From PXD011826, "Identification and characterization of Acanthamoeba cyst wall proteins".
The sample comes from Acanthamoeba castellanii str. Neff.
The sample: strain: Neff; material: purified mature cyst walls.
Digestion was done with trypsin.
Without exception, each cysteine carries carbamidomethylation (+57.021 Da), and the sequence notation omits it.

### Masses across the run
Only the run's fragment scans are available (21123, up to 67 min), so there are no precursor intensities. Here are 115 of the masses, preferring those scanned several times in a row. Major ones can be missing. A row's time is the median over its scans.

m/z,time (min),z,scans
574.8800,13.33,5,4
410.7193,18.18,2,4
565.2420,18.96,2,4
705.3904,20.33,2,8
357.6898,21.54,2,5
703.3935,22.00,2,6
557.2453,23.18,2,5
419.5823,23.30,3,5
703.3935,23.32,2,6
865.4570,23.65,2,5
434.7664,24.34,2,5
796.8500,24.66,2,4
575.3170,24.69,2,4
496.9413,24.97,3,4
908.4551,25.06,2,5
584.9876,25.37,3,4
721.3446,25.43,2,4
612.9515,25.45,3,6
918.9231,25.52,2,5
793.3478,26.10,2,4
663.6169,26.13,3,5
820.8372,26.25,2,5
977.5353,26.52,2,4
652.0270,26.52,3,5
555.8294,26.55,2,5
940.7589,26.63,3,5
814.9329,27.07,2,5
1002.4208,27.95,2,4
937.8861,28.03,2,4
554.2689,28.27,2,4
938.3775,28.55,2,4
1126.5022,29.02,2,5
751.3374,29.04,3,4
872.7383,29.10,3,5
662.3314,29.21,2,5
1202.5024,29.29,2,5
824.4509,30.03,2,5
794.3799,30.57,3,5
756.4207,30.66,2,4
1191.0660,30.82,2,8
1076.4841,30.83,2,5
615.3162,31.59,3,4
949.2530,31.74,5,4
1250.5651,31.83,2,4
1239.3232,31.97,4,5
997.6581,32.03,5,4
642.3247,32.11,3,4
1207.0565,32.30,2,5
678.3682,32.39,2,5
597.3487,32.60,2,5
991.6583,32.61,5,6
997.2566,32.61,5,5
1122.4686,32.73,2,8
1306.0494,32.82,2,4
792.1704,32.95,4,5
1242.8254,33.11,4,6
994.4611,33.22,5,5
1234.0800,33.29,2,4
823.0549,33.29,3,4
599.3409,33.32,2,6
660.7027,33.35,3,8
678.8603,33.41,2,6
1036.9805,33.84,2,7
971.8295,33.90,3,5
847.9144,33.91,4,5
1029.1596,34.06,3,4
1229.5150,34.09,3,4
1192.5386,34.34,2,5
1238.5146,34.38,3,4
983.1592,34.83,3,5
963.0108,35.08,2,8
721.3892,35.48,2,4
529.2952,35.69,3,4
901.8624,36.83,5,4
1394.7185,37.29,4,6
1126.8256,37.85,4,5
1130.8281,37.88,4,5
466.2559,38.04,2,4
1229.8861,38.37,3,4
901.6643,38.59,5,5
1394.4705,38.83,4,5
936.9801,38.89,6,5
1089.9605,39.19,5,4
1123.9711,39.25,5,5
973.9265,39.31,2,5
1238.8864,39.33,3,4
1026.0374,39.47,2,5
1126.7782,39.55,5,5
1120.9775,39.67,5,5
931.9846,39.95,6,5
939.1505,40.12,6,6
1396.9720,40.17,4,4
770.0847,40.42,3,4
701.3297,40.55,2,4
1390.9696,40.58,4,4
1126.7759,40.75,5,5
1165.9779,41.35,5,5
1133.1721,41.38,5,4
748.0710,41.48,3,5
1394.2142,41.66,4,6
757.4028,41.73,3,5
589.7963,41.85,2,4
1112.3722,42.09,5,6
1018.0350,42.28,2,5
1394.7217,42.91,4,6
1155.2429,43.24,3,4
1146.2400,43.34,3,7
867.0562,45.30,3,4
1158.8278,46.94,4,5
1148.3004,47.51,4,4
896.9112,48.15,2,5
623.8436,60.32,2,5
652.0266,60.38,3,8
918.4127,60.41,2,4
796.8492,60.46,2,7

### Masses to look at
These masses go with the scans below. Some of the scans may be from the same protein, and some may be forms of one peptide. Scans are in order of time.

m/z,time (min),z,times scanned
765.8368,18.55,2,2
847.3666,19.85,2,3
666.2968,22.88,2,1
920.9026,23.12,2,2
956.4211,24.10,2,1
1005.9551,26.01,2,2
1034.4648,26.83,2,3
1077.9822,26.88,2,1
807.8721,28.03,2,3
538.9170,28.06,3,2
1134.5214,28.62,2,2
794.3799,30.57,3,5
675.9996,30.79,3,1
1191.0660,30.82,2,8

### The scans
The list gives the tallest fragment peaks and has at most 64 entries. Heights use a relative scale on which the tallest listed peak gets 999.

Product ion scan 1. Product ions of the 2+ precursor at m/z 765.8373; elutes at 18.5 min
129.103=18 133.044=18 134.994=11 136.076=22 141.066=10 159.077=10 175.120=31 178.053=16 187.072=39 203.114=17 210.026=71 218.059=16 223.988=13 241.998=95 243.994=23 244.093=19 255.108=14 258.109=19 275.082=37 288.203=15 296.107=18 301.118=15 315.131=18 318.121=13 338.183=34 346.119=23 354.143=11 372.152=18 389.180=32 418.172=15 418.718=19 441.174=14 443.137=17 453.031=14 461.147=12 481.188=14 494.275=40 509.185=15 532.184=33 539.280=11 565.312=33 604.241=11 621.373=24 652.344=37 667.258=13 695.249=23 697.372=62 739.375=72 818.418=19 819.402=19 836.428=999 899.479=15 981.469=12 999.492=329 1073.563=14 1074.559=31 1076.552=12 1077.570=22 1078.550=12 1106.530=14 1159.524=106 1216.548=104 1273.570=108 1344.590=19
Plausible peptides:
1. ADAGGCYPSSAGVYR	secure, 99%
Protein: Uncharacterized protein (ACA1_074730, L8HHH3)
Ion assignments:
133.044,immonium C(cam)
136.076,immonium Y
159.077,a2
175.120,y1
187.072,b2
218.059,internal GC
244.093,internal DAG
258.109,b3
275.082,internal GGC
301.118,internal DAGG
315.131,b4
338.183,y2
346.119,internal AGGC
354.143,b5-H2O
372.152,b5
418.718,y8(2+)
494.275,y4
532.184,b6
565.312,y5
652.344,y6
695.249,b7
739.375,y7
818.418,y8-H2O
819.402,y8-NH3
836.428,y8
999.492,y9
1159.524,y10
1216.548,y11
1273.570,y12

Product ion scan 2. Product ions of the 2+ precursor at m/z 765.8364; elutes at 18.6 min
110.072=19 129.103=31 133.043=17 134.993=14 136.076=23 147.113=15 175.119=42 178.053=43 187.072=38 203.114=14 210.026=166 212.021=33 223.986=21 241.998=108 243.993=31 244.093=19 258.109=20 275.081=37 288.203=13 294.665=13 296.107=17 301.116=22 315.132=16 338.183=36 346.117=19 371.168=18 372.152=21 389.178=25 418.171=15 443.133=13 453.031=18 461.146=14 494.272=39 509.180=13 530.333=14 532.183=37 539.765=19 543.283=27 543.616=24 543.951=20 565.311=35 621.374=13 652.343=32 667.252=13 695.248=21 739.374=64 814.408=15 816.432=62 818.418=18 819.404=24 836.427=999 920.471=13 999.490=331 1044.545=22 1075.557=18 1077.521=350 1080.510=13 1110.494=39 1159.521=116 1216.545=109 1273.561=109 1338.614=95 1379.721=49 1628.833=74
Same precursor as scan 1 and at about the same time. The peaks in common include that scan's y5, y6, y7, y8, y9, y10, y11 and y12.
Plausible peptides:
1. ADAGGCYPSSAGVYR	secure, 99%
Protein: Uncharacterized protein (ACA1_074730, L8HHH3)
Ion assignments:
133.043,immonium C(cam)
136.076,immonium Y
175.119,y1
187.072,b2
244.093,internal DAG
258.109,b3
275.081,internal GGC
301.116,internal DAGG
315.132,b4
338.183,y2
346.117,internal AGGC
372.152,b5
494.272,y4
532.183,b6
565.311,y5
652.343,y6
667.252,a7
695.248,b7
739.374,y7
818.418,y8-H2O
819.404,y8-NH3
836.427,y8
999.490,y9
1159.521,y10
1216.545,y11
1273.561,y12

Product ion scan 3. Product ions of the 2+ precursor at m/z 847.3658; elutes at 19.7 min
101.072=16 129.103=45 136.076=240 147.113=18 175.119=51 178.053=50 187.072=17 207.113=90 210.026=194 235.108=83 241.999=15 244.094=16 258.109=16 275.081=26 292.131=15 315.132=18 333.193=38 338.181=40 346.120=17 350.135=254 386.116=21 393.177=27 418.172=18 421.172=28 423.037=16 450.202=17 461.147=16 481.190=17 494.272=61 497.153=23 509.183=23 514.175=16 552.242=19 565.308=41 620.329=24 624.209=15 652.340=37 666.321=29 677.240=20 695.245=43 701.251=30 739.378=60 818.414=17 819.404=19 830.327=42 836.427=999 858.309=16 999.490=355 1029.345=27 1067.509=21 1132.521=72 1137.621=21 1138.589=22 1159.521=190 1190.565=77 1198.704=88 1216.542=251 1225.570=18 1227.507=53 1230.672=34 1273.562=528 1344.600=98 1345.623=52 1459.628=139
Against scan 1, the neutral mass is about 163.06 Da heavier. Shared peaks include that scan's y5, y6, y7, y8, y9, y10, y11 and y12. Moved by the same mass: that scan's b2 to 350.135 (b3 here), b3 to 421.172 (b4 here), b6 to 695.245 (b7 here), b7 to 858.309 (b8 here).
Plausible peptides:
1. YADAGGCYPSSAGVYR	secure, 99%
Protein: Uncharacterized protein (ACA1_074730, L8HHH3)
Ion assignments:
136.076,immonium Y
175.119,y1
187.072,internal AD
207.113,a2
235.108,b2
244.094,internal DAG
258.109,internal ADA
275.081,internal GGC
315.132,internal ADAG
338.181,y2
346.120,internal AGGC
350.135,b3
393.177,a4
421.172,b4
494.272,y4
565.308,y5
652.340,y6
677.240,b7-H2O
695.245,b7
739.378,y7
818.414,y8-H2O
819.404,y8-NH3
836.427,y8
858.309,b8
999.490,y9
1159.521,y10
1216.542,y11
1273.562,y12
1344.600,y13
1459.628,y14

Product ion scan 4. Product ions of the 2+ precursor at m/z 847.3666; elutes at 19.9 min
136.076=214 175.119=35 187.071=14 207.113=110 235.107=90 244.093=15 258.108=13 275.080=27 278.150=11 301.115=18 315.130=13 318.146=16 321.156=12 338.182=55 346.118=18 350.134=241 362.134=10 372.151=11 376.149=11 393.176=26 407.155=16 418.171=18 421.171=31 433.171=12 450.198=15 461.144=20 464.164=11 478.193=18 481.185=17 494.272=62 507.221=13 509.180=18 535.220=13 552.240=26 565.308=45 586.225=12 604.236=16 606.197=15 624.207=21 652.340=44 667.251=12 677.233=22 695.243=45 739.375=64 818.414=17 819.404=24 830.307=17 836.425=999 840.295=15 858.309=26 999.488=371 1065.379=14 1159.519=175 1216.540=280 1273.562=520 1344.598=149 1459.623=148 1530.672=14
The same precursor as scan 3 and at about the same time. The peaks in common include scan 3's y7, y8, y9, y10, y11, y12, y13 and y14.
Plausible peptides:
1. YADAGGCYPSSAGVYR	secure, 99%
Protein: Uncharacterized protein (ACA1_074730, L8HHH3)
Ion assignments:
136.076,immonium Y
175.119,y1
187.071,internal AD
207.113,a2
235.107,b2
244.093,internal DAG
258.108,internal ADA
275.080,internal GGC
301.115,internal DAGG
315.130,internal ADAG
321.156,y2-NH3
338.182,y2
346.118,internal AGGC
350.134,b3
393.176,a4
421.171,b4
450.198,a5
478.193,b5
494.272,y4
565.308,y5
652.340,y6
667.251,a7
677.233,b7-H2O
695.243,b7
739.375,y7
818.414,y8-H2O
819.404,y8-NH3
836.425,y8
840.295,b8-H2O
858.309,b8
999.488,y9
1159.519,y10
1216.540,y11
1273.562,y12
1344.598,y13
1459.623,y14
1530.672,y15

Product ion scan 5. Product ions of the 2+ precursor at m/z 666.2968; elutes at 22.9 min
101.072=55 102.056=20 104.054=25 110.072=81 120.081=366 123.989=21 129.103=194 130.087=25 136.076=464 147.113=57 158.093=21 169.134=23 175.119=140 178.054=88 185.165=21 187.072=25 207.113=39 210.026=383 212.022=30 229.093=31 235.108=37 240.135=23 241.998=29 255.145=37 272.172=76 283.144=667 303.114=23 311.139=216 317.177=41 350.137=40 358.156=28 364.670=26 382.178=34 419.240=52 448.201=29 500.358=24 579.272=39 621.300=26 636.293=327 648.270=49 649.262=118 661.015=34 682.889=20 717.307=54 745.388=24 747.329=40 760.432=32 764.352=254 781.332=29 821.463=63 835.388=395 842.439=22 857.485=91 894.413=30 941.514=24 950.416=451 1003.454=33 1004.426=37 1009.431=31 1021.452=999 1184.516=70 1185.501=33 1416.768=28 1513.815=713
Plausible peptides:
1. FYADAQGCFPR	secure, 99%
Protein: Uncharacterized protein (ACA1_074730, L8HHH3)
Ion assignments:
101.072,immonium Q
120.081,immonium F
136.076,immonium Y
158.093,y1-NH3
175.119,y1
187.072,internal AD
207.113,internal YA-CO
235.108,internal YA
255.145,y2-NH3
272.172,y2
283.144,a2
311.139,b2
350.137,internal YAD
382.178,b3
419.240,y3
579.272,y4
636.293,y5
747.329,y6-NH3
764.352,y6
835.388,y7
950.416,y8
1004.426,y9-NH3
1021.452,y9
1184.516,y10

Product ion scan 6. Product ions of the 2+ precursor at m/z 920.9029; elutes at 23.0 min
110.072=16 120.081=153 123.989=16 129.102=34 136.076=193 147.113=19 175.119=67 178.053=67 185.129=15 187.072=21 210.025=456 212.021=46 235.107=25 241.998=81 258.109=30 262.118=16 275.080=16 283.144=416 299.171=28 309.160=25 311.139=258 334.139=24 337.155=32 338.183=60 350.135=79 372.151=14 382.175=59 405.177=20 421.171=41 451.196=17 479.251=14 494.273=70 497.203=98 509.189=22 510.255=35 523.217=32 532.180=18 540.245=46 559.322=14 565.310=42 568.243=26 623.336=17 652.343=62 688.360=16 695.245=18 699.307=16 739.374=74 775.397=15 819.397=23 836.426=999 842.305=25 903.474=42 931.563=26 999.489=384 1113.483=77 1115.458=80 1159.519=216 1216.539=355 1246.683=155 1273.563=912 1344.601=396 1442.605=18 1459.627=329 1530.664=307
Compared with scan 4, the neutral mass is about 147.07 Da heavier. Shared peaks include scan 4's y8, y9, y10, y11, y12, y13, y14 and y15. Shifted by that mass: that scan's b2 to 382.175 (b3 here), b3 to 497.203 (b4 here), b4 to 568.243 (b5 here).
Plausible peptides:
1. FYADAGGCYPSSAGVYR	secure, 99%
Protein: Uncharacterized protein (ACA1_074730, L8HHH3)
Ion assignments:
120.081,immonium F
136.076,immonium Y
175.119,y1
187.072,internal AD
235.107,internal YA
258.109,internal ADA
275.080,internal GGC
283.144,a2
311.139,b2
338.183,y2
350.135,internal YAD
382.175,b3
421.171,internal YADA
494.273,y4
497.203,b4
540.245,a5
565.310,y5
568.243,b5
652.343,y6
739.374,y7
819.397,y8-NH3
836.426,y8
999.489,y9
1159.519,y10
1216.539,y11
1273.563,y12
1344.601,y13
1442.605,y14-NH3
1459.627,y14
1530.664,y15

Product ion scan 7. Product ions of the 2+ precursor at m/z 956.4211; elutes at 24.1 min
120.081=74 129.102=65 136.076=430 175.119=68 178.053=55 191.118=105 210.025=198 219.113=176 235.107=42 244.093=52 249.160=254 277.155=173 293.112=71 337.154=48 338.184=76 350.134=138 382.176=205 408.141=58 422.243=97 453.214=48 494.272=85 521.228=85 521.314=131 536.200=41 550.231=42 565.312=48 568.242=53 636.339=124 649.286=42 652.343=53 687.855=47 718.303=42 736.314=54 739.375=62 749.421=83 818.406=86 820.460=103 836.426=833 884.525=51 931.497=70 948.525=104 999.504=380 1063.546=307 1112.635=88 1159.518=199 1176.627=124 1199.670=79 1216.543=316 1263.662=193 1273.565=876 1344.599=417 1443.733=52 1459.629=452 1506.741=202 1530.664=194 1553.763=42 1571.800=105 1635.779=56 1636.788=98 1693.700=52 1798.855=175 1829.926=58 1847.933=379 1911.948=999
Compared with scan 6, this peptide measures about 71.04 Da heavier. The peaks in common include scan 6's y7, y8, y10, y11, y12, y13, y14 and y15. Shifted by that mass: scan 6's b2 to 382.176 (b3 here), b3 to 453.214 (b4 here), b4 to 568.242 (b5 here).
Plausible peptides:
1. AFYADAGGCYPSSAGVYR	secure, 99%
Protein: Uncharacterized protein (ACA1_074730, L8HHH3)
Ion assignments:
120.081,immonium F
136.076,immonium Y
175.119,y1
191.118,a2
219.113,b2
235.107,internal YA
244.093,internal DAG
338.184,y2
350.134,internal YAD
382.176,b3
453.214,b4
494.272,y4
550.231,b5-H2O
565.312,y5
568.242,b5
652.343,y6
739.375,y7
836.426,y8
1159.518,y10
1216.543,y11
1273.565,y12
1344.599,y13
1459.629,y14
1530.664,y15

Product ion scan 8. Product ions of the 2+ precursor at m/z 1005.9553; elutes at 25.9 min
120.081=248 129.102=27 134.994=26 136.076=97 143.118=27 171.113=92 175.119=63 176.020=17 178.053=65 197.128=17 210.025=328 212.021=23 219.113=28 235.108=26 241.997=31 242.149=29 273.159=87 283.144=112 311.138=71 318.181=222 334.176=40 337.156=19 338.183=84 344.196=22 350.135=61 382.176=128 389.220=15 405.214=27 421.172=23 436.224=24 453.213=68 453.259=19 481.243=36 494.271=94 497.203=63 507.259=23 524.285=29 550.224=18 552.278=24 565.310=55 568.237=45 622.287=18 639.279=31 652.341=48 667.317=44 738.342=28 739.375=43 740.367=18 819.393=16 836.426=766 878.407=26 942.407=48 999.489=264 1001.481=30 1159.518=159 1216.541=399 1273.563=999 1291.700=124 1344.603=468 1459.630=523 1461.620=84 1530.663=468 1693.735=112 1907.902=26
Compared with scan 7, this peptide measures about 99.07 Da heavier. Shared peaks include that scan's y7, y8, y10, y11, y12, y13, y14 and y15. Shifted by that mass: that scan's b2 to 318.181 (b3 here), b3 to 481.243 (b4 here), b4 to 552.278 (b5 here).
Plausible peptides:
1. VAFYADAGGCYPSSAGVYR	secure, 99%
Protein: Uncharacterized protein (ACA1_074730, L8HHH3)
Ion assignments:
120.081,immonium F
136.076,immonium Y
143.118,a2
171.113,b2
175.119,y1
219.113,internal AF
235.108,internal YA
283.144,internal FY-CO
311.138,internal FY
318.181,b3
338.183,y2
350.135,internal YAD
382.176,internal AFY
421.172,internal YADA
453.213,internal AFYA
481.243,b4
494.271,y4
497.203,internal FYAD
524.285,a5
552.278,b5
565.310,y5
652.341,y6
738.342,b7
739.375,y7
819.393,y8-NH3
836.426,y8
999.489,y9
1159.518,y10
1216.541,y11
1273.563,y12
1344.603,y13
1459.630,y14
1530.663,y15
1693.735,y16

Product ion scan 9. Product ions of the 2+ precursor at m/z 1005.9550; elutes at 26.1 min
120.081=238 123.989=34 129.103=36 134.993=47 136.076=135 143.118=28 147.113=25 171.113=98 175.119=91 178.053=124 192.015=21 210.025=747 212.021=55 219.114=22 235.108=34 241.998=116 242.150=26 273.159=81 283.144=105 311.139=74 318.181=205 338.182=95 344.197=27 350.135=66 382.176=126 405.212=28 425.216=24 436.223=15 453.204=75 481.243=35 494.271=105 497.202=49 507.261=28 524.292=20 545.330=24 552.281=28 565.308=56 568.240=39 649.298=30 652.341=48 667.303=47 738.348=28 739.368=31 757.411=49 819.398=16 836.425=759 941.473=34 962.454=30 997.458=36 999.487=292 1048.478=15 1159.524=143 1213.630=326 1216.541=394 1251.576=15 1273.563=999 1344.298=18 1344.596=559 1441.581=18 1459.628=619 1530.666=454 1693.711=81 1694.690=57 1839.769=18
The same precursor as scan 8 and at about the same time. The peaks in common include scan 8's y9, y10, y11, y12, y13, y14, y15 and y16.
Plausible peptides:
1. VAFYADAGGCYPSSAGVYR	secure, 99%
Protein: Uncharacterized protein (ACA1_074730, L8HHH3)
Ion assignments:
120.081,immonium F
136.076,immonium Y
143.118,a2
171.113,b2
175.119,y1
219.114,internal AF
235.108,internal YA
283.144,internal FY-CO
311.139,internal FY
318.181,b3
338.182,y2
350.135,internal YAD
382.176,internal AFY
481.243,b4
494.271,y4
497.202,internal FYAD
552.281,b5
565.308,y5
649.298,b6-H2O
652.341,y6
667.303,b6
738.348,b7
739.368,y7
819.398,y8-NH3
836.425,y8
999.487,y9
1159.524,y10
1216.541,y11
1273.563,y12
1344.596,y13
1459.628,y14
1530.666,y15
1693.711,y16

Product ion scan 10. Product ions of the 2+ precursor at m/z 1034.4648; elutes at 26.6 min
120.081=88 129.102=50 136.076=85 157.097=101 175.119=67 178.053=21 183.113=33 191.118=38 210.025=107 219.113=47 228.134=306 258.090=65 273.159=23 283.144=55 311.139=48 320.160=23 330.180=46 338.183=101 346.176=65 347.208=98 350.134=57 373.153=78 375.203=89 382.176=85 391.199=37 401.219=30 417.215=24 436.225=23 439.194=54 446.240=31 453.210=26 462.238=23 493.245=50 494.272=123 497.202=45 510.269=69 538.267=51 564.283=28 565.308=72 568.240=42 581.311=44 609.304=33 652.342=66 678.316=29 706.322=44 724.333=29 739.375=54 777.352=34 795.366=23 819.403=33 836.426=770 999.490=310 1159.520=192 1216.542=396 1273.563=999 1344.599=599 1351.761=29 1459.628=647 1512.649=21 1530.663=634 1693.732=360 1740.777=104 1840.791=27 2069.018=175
Against scan 8, this peptide measures about 57.02 Da heavier. Recurring here: that scan's y9, y10, y11, y12, y13, y14, y15 and y16. Shifted by that mass: scan 8's b2 to 228.134 (b3 here), b3 to 375.203 (b4 here), b4 to 538.267 (b5 here), b5 to 609.304 (b6 here), b7 to 795.366 (b8 here).
Plausible peptides:
1. GVAFYADAGGCYPSSAGVYR	secure, 99%
Protein: Uncharacterized protein (ACA1_074730, L8HHH3)
Ion assignments:
120.081,immonium F
129.102,a2
136.076,immonium Y
157.097,b2
175.119,y1
191.118,internal AF-CO
219.113,internal AF
228.134,b3
283.144,internal FY-CO
311.139,internal FY
320.160,internal GVY
338.183,y2
347.208,a4
350.134,internal YAD
375.203,b4
382.176,internal AFY
391.199,internal AGVY
494.272,y4
497.202,internal FYAD
510.269,a5
538.267,b5
565.308,y5
581.311,a6
609.304,b6
652.342,y6
706.322,b7-H2O
724.333,b7
739.375,y7
777.352,b8-H2O
795.366,b8
819.403,y8-NH3
836.426,y8
999.490,y9
1159.520,y10
1216.542,y11
1273.563,y12
1344.599,y13
1459.628,y14
1512.649,y15-H2O
1530.663,y15
1693.732,y16
1840.791,y17

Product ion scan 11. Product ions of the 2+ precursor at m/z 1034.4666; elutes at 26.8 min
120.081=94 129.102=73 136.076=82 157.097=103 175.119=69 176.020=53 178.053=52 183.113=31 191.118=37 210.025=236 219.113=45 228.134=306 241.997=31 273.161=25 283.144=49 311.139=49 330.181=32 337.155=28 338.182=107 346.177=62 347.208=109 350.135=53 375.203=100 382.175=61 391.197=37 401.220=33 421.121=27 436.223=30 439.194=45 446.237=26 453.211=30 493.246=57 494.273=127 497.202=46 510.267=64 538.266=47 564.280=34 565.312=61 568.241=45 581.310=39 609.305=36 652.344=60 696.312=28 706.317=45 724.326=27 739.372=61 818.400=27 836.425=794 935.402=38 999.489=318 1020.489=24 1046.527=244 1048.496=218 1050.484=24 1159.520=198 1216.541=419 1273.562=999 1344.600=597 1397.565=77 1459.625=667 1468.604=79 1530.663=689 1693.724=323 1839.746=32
Same precursor as scan 10 and at about the same time. Shared peaks include that scan's y9, y10, y11, y12, y13, y14, y15 and y16.
Plausible peptides:
1. GVAFYADAGGCYPSSAGVYR	secure, 99%
Protein: Uncharacterized protein (ACA1_074730, L8HHH3)
Ion assignments:
120.081,immonium F
129.102,a2
136.076,immonium Y
157.097,b2
175.119,y1
191.118,internal AF-CO
219.113,internal AF
228.134,b3
283.144,internal FY-CO
311.139,internal FY
338.182,y2
347.208,a4
350.135,internal YAD
375.203,b4
382.175,internal AFY
391.197,internal AGVY
453.211,internal AFYA
494.273,y4
497.202,internal FYAD
510.267,a5
538.266,b5
565.312,y5
581.310,a6
609.305,b6
652.344,y6
706.317,b7-H2O
724.326,b7
739.372,y7
836.425,y8
999.489,y9
1159.520,y10
1216.541,y11
1273.562,y12
1344.600,y13
1459.625,y14
1530.663,y15
1693.724,y16

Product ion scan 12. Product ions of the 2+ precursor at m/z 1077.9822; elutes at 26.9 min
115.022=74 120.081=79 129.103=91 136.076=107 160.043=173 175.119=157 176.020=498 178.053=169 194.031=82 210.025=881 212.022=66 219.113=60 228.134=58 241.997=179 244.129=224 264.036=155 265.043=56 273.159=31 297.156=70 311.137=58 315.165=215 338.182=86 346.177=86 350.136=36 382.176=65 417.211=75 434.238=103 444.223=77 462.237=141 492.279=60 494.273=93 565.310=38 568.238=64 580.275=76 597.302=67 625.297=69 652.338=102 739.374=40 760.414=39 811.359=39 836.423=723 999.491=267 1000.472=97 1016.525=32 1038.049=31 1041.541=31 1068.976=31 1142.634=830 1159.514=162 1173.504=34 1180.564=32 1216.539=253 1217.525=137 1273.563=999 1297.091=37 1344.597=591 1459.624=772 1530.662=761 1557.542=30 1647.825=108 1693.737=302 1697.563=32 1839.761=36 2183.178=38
Against scan 11, this peptide measures about 87.03 Da heavier. Recurring here: scan 11's y9, y10, y11, y12, y13, y14, y15 and y16. Moved by the same mass: that scan's b2 to 244.129 (b3 here), b3 to 315.165 (b4 here), b4 to 462.237 (b5 here), b5 to 625.297 (b6 here), b7 to 811.359 (b8 here).
Plausible peptides:
1. SGVAFYADAGGCYPSSAGVYR	secure, 99%
Protein: Uncharacterized protein (ACA1_074730, L8HHH3)
Ion assignments:
120.081,immonium F
136.076,immonium Y
175.119,y1
219.113,internal AF
228.134,internal GVA
244.129,b3
297.156,b4-H2O
311.137,internal FY
315.165,b4
338.182,y2
350.136,internal YAD
382.176,internal AFY
434.238,a5
444.223,b5-H2O
462.237,b5
494.273,y4
565.310,y5
597.302,a6
625.297,b6
652.338,y6
739.374,y7
811.359,b8
836.423,y8
999.491,y9
1068.976,prec-H2O(2+)
1159.514,y10
1216.539,y11
1273.563,y12
1344.597,y13
1459.624,y14
1530.662,y15
1693.737,y16

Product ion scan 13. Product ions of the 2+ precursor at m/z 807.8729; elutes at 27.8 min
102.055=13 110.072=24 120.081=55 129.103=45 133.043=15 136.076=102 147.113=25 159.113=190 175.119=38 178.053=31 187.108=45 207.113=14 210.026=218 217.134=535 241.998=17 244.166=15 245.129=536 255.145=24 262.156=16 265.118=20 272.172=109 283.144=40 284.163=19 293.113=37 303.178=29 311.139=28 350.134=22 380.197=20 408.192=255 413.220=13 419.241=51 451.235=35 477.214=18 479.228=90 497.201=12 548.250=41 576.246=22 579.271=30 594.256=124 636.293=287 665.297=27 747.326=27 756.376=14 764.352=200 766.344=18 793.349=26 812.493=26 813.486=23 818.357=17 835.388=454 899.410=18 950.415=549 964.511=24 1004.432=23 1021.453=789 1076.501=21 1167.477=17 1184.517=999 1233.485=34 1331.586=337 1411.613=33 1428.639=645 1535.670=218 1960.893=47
Relative to scan 5, this peptide measures about 283.15 Da heavier. Recurring here: scan 5's y3, y4, y5, y6, y7, y8, y9 and y10.
Plausible peptides:
1. SVPFYADAQGCFPR	secure, 99%
Protein: Uncharacterized protein (ACA1_074730, L8HHH3)
Ion assignments:
120.081,immonium F
133.043,immonium C(cam)
136.076,immonium Y
159.113,a2
175.119,y1
187.108,b2
217.134,internal PF-CO
245.129,internal PF
255.145,y2-NH3
272.172,y2
283.144,internal FY-CO
284.163,b3
311.139,internal FY
350.134,internal YAD
408.192,internal PFY
413.220,b4-H2O
419.241,y3
479.228,internal PFYA
497.201,internal FYAD
579.271,y4
594.256,internal PFYAD
636.293,y5
665.297,internal PFYADA
747.326,y6-NH3
764.352,y6
818.357,y7-NH3
835.388,y7
950.415,y8
1004.432,y9-NH3
1021.453,y9
1184.517,y10
1331.586,y11
1411.613,y12-NH3
1428.639,y12

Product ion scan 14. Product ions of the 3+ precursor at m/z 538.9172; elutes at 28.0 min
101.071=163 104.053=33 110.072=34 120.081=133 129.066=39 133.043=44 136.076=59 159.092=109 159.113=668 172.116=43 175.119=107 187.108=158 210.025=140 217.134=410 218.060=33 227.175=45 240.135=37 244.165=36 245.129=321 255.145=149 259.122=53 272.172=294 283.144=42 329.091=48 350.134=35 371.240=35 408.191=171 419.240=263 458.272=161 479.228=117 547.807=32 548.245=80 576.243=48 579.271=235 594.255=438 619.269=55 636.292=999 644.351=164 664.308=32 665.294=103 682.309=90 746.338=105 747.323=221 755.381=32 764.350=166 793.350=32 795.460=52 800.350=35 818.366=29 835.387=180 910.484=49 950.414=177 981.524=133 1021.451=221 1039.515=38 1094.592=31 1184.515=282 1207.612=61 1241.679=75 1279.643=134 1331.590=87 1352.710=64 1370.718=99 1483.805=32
Same neutral mass as scan 13, in a different charge state and at about the same time. The peaks in common include that scan's y4, y5, y6, y7, y8, y9, y10 and y11.
Plausible peptides:
1. SVPFYADAQGCFPR	secure, 99%
Protein: Uncharacterized protein (ACA1_074730, L8HHH3)
Ion assignments:
101.071,immonium Q
120.081,immonium F
133.043,immonium C(cam)
136.076,immonium Y
159.113,a2
175.119,y1
187.108,b2
217.134,internal PF-CO
218.060,internal GC
245.129,internal PF
255.145,y2-NH3
272.172,y2
350.134,internal YAD
408.191,internal PFY
419.240,y3
479.228,internal PFYA
579.271,y4
594.255,internal PFYAD
619.269,y5-NH3
636.292,y5
665.294,internal PFYADA
747.323,y6-NH3
764.350,y6
818.366,y7-NH3
835.387,y7
950.414,y8
1021.451,y9
1184.515,y10
1331.590,y11

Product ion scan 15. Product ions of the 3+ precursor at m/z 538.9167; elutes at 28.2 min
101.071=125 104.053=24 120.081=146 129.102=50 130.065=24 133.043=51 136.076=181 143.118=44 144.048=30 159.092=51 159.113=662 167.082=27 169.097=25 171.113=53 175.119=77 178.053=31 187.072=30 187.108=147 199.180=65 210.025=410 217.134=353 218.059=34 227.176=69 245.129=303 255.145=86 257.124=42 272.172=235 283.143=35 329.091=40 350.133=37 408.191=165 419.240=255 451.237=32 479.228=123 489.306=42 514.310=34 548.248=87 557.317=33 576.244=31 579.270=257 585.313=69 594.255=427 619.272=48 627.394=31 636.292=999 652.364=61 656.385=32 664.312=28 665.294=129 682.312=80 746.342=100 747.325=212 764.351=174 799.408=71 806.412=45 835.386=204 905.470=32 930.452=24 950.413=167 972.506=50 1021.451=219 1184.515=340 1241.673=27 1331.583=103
Same precursor as scan 14 and at about the same time. The peaks in common include that scan's y4, y5, y6, y7, y8, y9, y10 and y11.
Plausible peptides:
1. SVPFYADAQGCFPR	secure, 99%
Protein: Uncharacterized protein (ACA1_074730, L8HHH3)
Ion assignments:
101.071,immonium Q
120.081,immonium F
133.043,immonium C(cam)
136.076,immonium Y
159.113,a2
169.097,b2-H2O
175.119,y1
187.072,internal AD
187.108,b2
217.134,internal PF-CO
218.059,internal GC
245.129,internal PF
255.145,y2-NH3
257.124,internal AQG
272.172,y2
350.133,internal YAD
408.191,internal PFY
419.240,y3
479.228,internal PFYA
579.270,y4
594.255,internal PFYAD
619.272,y5-NH3
636.292,y5
665.294,internal PFYADA
747.325,y6-NH3
764.351,y6
835.386,y7
950.413,y8
1021.451,y9
1184.515,y10
1331.583,y11

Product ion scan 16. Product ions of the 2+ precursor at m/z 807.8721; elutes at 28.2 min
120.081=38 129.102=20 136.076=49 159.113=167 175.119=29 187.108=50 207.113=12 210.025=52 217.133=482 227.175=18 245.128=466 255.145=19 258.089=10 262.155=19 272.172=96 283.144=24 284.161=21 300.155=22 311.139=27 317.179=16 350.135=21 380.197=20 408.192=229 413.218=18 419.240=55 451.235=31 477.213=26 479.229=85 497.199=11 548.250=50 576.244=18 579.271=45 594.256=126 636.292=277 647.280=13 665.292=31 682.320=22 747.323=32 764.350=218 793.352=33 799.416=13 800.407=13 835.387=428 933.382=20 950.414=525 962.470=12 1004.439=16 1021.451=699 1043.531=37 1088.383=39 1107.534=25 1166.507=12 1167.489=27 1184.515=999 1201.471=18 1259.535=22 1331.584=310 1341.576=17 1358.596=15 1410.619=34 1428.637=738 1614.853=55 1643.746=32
The same neutral mass as scan 14, at another charge and at about the same time. The peaks in common include scan 14's y4, y5, y6, y7, y8, y9, y10 and y11.
Plausible peptides:
1. SVPFYADAQGCFPR	secure, 99%
Protein: Uncharacterized protein (ACA1_074730, L8HHH3)
Ion assignments:
120.081,immonium F
136.076,immonium Y
159.113,a2
175.119,y1
187.108,b2
217.133,internal PF-CO
245.128,internal PF
255.145,y2-NH3
272.172,y2
283.144,internal FY-CO
284.161,b3
311.139,internal FY
350.135,internal YAD
408.192,internal PFY
413.218,b4-H2O
419.240,y3
479.229,internal PFYA
579.271,y4
594.256,internal PFYAD
636.292,y5
665.292,internal PFYADA
747.323,y6-NH3
764.350,y6
835.387,y7
933.382,y8-NH3
950.414,y8
1021.451,y9
1166.507,y10-H2O
1167.489,y10-NH3
1184.515,y10
1331.584,y11
1410.619,y12-H2O
1428.637,y12

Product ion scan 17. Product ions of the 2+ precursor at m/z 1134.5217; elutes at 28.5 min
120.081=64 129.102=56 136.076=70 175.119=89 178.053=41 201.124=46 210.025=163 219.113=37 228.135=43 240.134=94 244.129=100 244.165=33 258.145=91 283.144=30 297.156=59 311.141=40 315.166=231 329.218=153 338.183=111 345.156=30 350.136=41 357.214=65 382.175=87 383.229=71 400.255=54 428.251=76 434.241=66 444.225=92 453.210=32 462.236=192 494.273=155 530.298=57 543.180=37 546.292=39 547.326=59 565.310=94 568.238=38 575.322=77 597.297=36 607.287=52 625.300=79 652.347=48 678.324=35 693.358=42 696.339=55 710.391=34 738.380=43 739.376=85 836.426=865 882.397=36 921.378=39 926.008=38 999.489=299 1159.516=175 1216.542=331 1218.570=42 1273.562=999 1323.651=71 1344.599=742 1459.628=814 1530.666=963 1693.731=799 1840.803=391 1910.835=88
Relative to scan 12, this peptide measures about 113.08 Da heavier. The peaks in common include that scan's y9, y10, y11, y12, y13, y14, y15 and y16. Shifted by that mass: that scan's b3 to 357.214 (b4 here), b4 to 428.251 (b5 here), b5 to 575.322 (b6 here), b6 to 738.380 (b7 here).
Plausible peptides:
1. ISGVAFYADAGGCYPSSAGVYR	secure, 99%
Protein: Uncharacterized protein (ACA1_074730, L8HHH3)
Ion assignments:
120.081,immonium F
136.076,immonium Y
175.119,y1
201.124,b2
219.113,internal AF
228.135,internal GVA
240.134,b3-H2O
244.129,internal SGV
258.145,b3
283.144,internal FY-CO
311.141,internal FY
315.166,internal SGVA
329.218,a4
338.183,y2
350.136,internal YAD
357.214,b4
382.175,internal AFY
400.255,a5
428.251,b5
494.273,y4
547.326,a6
565.310,y5
575.322,b6
652.347,y6
710.391,a7
738.380,b7
739.376,y7
836.426,y8
999.489,y9
1159.516,y10
1216.542,y11
1273.562,y12
1344.599,y13
1459.628,y14
1530.666,y15
1693.731,y16
1840.803,y17

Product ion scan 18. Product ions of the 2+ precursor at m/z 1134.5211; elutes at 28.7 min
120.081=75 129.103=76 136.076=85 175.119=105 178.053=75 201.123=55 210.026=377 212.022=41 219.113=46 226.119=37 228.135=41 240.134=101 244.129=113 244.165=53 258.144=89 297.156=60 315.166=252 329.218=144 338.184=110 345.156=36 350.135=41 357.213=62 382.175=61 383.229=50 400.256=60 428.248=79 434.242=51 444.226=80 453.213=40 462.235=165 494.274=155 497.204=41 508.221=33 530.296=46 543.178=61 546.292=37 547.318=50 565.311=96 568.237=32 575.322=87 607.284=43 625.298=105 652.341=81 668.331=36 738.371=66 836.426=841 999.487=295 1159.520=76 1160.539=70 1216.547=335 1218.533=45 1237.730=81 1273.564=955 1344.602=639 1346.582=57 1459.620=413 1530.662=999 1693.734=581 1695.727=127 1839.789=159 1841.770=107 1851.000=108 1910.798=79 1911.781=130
The same precursor as scan 17 and at about the same time. Recurring here: that scan's y9, y10, y11, y12, y13, y14, y15 and y16.
Plausible peptides:
1. ISGVAFYADAGGCYPSSAGVYR	secure, 99%
Protein: Uncharacterized protein (ACA1_074730, L8HHH3)
Ion assignments:
120.081,immonium F
136.076,immonium Y
175.119,y1
201.123,b2
219.113,internal AF
226.119,internal SGV-H2O
228.135,internal GVA
240.134,b3-H2O
244.129,internal SGV
258.144,b3
315.166,internal SGVA
329.218,a4
338.184,y2
350.135,internal YAD
357.213,b4
382.175,internal AFY
400.256,a5
428.248,b5
453.213,internal AFYA
494.274,y4
497.204,internal FYAD
565.311,y5
575.322,b6
652.341,y6
738.371,b7
836.426,y8
999.487,y9
1159.520,y10
1216.547,y11
1273.564,y12
1344.602,y13
1459.620,y14
1530.662,y15
1693.734,y16

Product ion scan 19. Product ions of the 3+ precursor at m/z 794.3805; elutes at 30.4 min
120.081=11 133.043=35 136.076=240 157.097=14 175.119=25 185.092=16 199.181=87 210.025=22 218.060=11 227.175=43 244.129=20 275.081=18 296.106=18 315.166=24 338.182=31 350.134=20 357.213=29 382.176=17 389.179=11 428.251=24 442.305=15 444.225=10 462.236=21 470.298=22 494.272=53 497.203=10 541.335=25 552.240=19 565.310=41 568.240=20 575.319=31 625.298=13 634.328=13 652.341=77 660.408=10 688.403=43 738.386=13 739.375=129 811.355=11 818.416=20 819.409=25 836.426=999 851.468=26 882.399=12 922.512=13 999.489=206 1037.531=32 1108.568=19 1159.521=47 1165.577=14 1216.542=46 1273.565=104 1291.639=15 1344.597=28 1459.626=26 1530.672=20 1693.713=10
Relative to scan 17, this peptide measures about 113.09 Da heavier. Shared peaks include that scan's y8, y9, y10, y11, y12, y13, y14 and y15. Shifted by that mass: scan 17's b4 to 470.298 (b5 here), b5 to 541.335 (b6 here), b6 to 688.403 (b7 here), b7 to 851.468 (b8 here).
Plausible peptides:
1. IISGVAFYADAGGCYPSSAGVYR	secure, 99%
Protein: Uncharacterized protein (ACA1_074730, L8HHH3)
Ion assignments:
120.081,immonium F
133.043,immonium C(cam)
136.076,immonium Y
157.097,internal GV
175.119,y1
185.092,internal PS
199.181,a2
218.060,internal GC
227.175,b2
244.129,internal SGV
275.081,internal GGC
315.166,internal SGVA
338.182,y2
350.134,internal YAD
357.213,internal ISGV
382.176,internal AFY
442.305,a5
470.298,b5
494.272,y4
497.203,internal FYAD
541.335,b6
565.310,y5
634.328,y6-H2O
652.341,y6
660.408,a7
688.403,b7
739.375,y7
818.416,y8-H2O
836.426,y8
851.468,b8
922.512,b9
999.489,y9
1037.531,b10
1108.568,b11
1159.521,y10
1216.542,y11
1273.565,y12
1344.597,y13
1459.626,y14
1530.672,y15

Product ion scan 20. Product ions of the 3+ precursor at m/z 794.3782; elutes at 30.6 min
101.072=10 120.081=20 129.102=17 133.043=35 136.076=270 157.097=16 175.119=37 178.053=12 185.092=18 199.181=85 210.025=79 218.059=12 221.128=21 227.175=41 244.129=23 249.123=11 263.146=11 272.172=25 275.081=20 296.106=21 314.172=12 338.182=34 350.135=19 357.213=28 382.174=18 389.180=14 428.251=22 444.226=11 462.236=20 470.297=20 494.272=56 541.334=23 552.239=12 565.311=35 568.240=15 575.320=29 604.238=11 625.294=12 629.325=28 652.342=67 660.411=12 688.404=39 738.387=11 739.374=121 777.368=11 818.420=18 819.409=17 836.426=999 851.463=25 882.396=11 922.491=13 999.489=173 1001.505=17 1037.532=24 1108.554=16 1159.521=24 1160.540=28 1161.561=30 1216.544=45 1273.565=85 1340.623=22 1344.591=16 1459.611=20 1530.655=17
Same precursor as scan 19 and at about the same time. Shared peaks include scan 19's y7, y8, y9, y10, y11, y12, y13 and y15.
Plausible peptides:
1. IISGVAFYADAGGCYPSSAGVYR	secure, 99%
Protein: Uncharacterized protein (ACA1_074730, L8HHH3)
Ion assignments:
120.081,immonium F
129.102,internal GV-CO
133.043,immonium C(cam)
136.076,immonium Y
157.097,internal GV
175.119,y1
185.092,internal PS
199.181,a2
218.059,internal GC
227.175,b2
244.129,internal SGV
275.081,internal GGC
338.182,y2
350.135,internal YAD
357.213,internal ISGV
382.174,internal AFY
470.297,b5
494.272,y4
541.334,b6
565.311,y5
652.342,y6
660.411,a7
688.404,b7
739.374,y7
818.420,y8-H2O
836.426,y8
851.463,b8
999.489,y9
1037.532,b10
1159.521,y10
1216.544,y11
1273.565,y12
1344.591,y13
1530.655,y15

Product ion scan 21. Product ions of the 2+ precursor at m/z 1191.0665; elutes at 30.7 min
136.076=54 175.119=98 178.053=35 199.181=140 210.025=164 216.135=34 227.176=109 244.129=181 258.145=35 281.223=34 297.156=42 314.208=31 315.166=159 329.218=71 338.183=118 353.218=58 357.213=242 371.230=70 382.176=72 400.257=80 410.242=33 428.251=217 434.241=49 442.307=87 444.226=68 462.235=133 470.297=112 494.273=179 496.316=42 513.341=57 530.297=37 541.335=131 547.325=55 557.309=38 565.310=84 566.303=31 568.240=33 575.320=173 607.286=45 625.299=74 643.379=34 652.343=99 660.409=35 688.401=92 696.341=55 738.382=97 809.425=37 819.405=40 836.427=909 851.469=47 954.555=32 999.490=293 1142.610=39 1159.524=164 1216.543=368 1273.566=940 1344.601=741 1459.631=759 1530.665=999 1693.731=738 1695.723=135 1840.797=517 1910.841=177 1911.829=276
The same neutral mass as scan 19, at another charge and at about the same time. Shared peaks include scan 19's y8, y9, y10, y11, y12, y13, y14 and y15.
Plausible peptides:
1. IISGVAFYADAGGCYPSSAGVYR	secure, 99%
Protein: Uncharacterized protein (ACA1_074730, L8HHH3)
Ion assignments:
136.076,immonium Y
175.119,y1
199.181,a2
227.176,b2
244.129,internal SGV
258.145,internal ISG
314.208,b3
315.166,internal SGVA
338.183,y2
353.218,b4-H2O
357.213,internal ISGV
371.230,b4
382.176,internal AFY
470.297,b5
494.273,y4
513.341,a6
541.335,b6
565.310,y5
652.343,y6
660.409,a7
688.401,b7
819.405,y8-NH3
836.427,y8
851.469,b8
999.490,y9
1159.524,y10
1216.543,y11
1273.566,y12
1344.601,y13
1459.631,y14
1530.665,y15
1693.731,y16
1840.797,y17
1911.829,y18

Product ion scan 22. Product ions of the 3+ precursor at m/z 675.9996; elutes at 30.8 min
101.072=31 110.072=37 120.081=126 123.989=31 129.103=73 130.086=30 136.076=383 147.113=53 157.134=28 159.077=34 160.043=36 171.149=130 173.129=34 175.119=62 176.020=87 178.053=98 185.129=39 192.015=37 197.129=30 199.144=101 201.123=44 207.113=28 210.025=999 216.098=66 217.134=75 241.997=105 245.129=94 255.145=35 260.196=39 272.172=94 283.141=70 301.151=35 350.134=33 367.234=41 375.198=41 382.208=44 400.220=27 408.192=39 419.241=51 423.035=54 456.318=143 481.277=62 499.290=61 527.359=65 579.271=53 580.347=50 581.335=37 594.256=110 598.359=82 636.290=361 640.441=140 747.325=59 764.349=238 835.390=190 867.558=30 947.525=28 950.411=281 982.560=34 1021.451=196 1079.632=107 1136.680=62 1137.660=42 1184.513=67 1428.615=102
Compared with scan 13, this peptide measures about 411.25 Da heavier. Shared peaks include that scan's y3, y4, y5, y6, y7, y8, y9 and y10. Shifted by that mass: that scan's b2 to 598.359 (b6 here).
Plausible peptides:
1. VVVNSVPFYADAQGCFPR	secure, 99%
Protein: Uncharacterized protein (ACA1_074730, L8HHH3)
Ion assignments:
101.072,immonium Q
120.081,immonium F
136.076,immonium Y
171.149,a2
175.119,y1
197.129,internal VP
199.144,b2
217.134,internal PF-CO
245.129,internal PF
255.145,y2-NH3
272.172,y2
283.141,internal VNS-H2O
301.151,internal VNS
350.134,internal YAD
400.220,internal VVNS
408.192,internal PFY
419.241,y3
481.277,b5-H2O
499.290,b5
579.271,y4
580.347,b6-H2O
581.335,b6-NH3
594.256,internal PFYAD
598.359,b6
636.290,y5
747.325,y6-NH3
764.349,y6
835.390,y7
950.411,y8
1021.451,y9
1184.513,y10

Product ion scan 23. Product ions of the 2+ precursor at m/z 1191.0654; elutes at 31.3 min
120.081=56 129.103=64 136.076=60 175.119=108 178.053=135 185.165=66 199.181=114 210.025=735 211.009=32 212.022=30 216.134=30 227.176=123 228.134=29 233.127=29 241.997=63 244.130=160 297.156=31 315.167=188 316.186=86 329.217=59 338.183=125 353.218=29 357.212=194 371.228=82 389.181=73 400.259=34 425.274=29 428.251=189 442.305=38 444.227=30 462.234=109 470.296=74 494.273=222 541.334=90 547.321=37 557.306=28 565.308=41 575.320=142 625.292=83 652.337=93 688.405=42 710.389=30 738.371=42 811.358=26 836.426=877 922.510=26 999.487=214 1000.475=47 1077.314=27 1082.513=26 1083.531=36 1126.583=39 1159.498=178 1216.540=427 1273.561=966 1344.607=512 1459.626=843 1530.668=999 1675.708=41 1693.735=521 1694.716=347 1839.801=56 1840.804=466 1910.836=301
The same precursor as scan 21. The peaks in common include that scan's y9, y11, y12, y13, y14, y15, y16 and y17.
Plausible peptides:
1. IISGVAFYADAGGCYPSSAGVYR	secure, 99%
Protein: Uncharacterized protein (ACA1_074730, L8HHH3)
Ion assignments:
120.081,immonium F
136.076,immonium Y
175.119,y1
199.181,a2
227.176,b2
228.134,internal GVA
244.130,internal SGV
315.167,internal SGVA
338.183,y2
353.218,b4-H2O
357.212,internal ISGV
371.228,b4
442.305,a5
470.296,b5
494.273,y4
541.334,b6
565.308,y5
652.337,y6
688.405,b7
836.426,y8
922.510,b9
999.487,y9
1216.540,y11
1273.561,y12
1344.607,y13
1459.626,y14
1530.668,y15
1675.708,y16-H2O
1693.735,y16
1840.804,y17

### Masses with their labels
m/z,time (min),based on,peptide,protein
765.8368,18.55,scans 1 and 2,ADAGGCYPSSAGVYR,Uncharacterized protein (L8HHH3)
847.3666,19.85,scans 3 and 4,YADAGGCYPSSAGVYR,Uncharacterized protein (L8HHH3)
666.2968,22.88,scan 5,FYADAQGCFPR,Uncharacterized protein (L8HHH3)
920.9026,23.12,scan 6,FYADAGGCYPSSAGVYR,Uncharacterized protein (L8HHH3)
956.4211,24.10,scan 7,AFYADAGGCYPSSAGVYR,Uncharacterized protein (L8HHH3)
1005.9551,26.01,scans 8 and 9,VAFYADAGGCYPSSAGVYR,Uncharacterized protein (L8HHH3)
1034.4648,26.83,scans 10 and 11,GVAFYADAGGCYPSSAGVYR,Uncharacterized protein (L8HHH3)
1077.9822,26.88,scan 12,SGVAFYADAGGCYPSSAGVYR,Uncharacterized protein (L8HHH3)
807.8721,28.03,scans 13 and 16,SVPFYADAQGCFPR,Uncharacterized protein (L8HHH3)
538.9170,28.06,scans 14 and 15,SVPFYADAQGCFPR,Uncharacterized protein (L8HHH3)
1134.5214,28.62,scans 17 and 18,ISGVAFYADAGGCYPSSAGVYR,Uncharacterized protein (L8HHH3)
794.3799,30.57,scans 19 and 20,IISGVAFYADAGGCYPSSAGVYR,Uncharacterized protein (L8HHH3)
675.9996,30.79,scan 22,VVVNSVPFYADAQGCFPR,Uncharacterized protein (L8HHH3)
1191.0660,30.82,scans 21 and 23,IISGVAFYADAGGCYPSSAGVYR,Uncharacterized protein (L8HHH3)

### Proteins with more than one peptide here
- Scans 1, 2, 3, 4, 5, 6, 7, 8, 9, 10, 11, 12, 13, 14, 15, 16, 17, 18, 19, 20, 21, 22 and 23: 12 peptides of Uncharacterized protein (ACA1_074730, L8HHH3). These scans cover residues 38-78 of its 187 residues.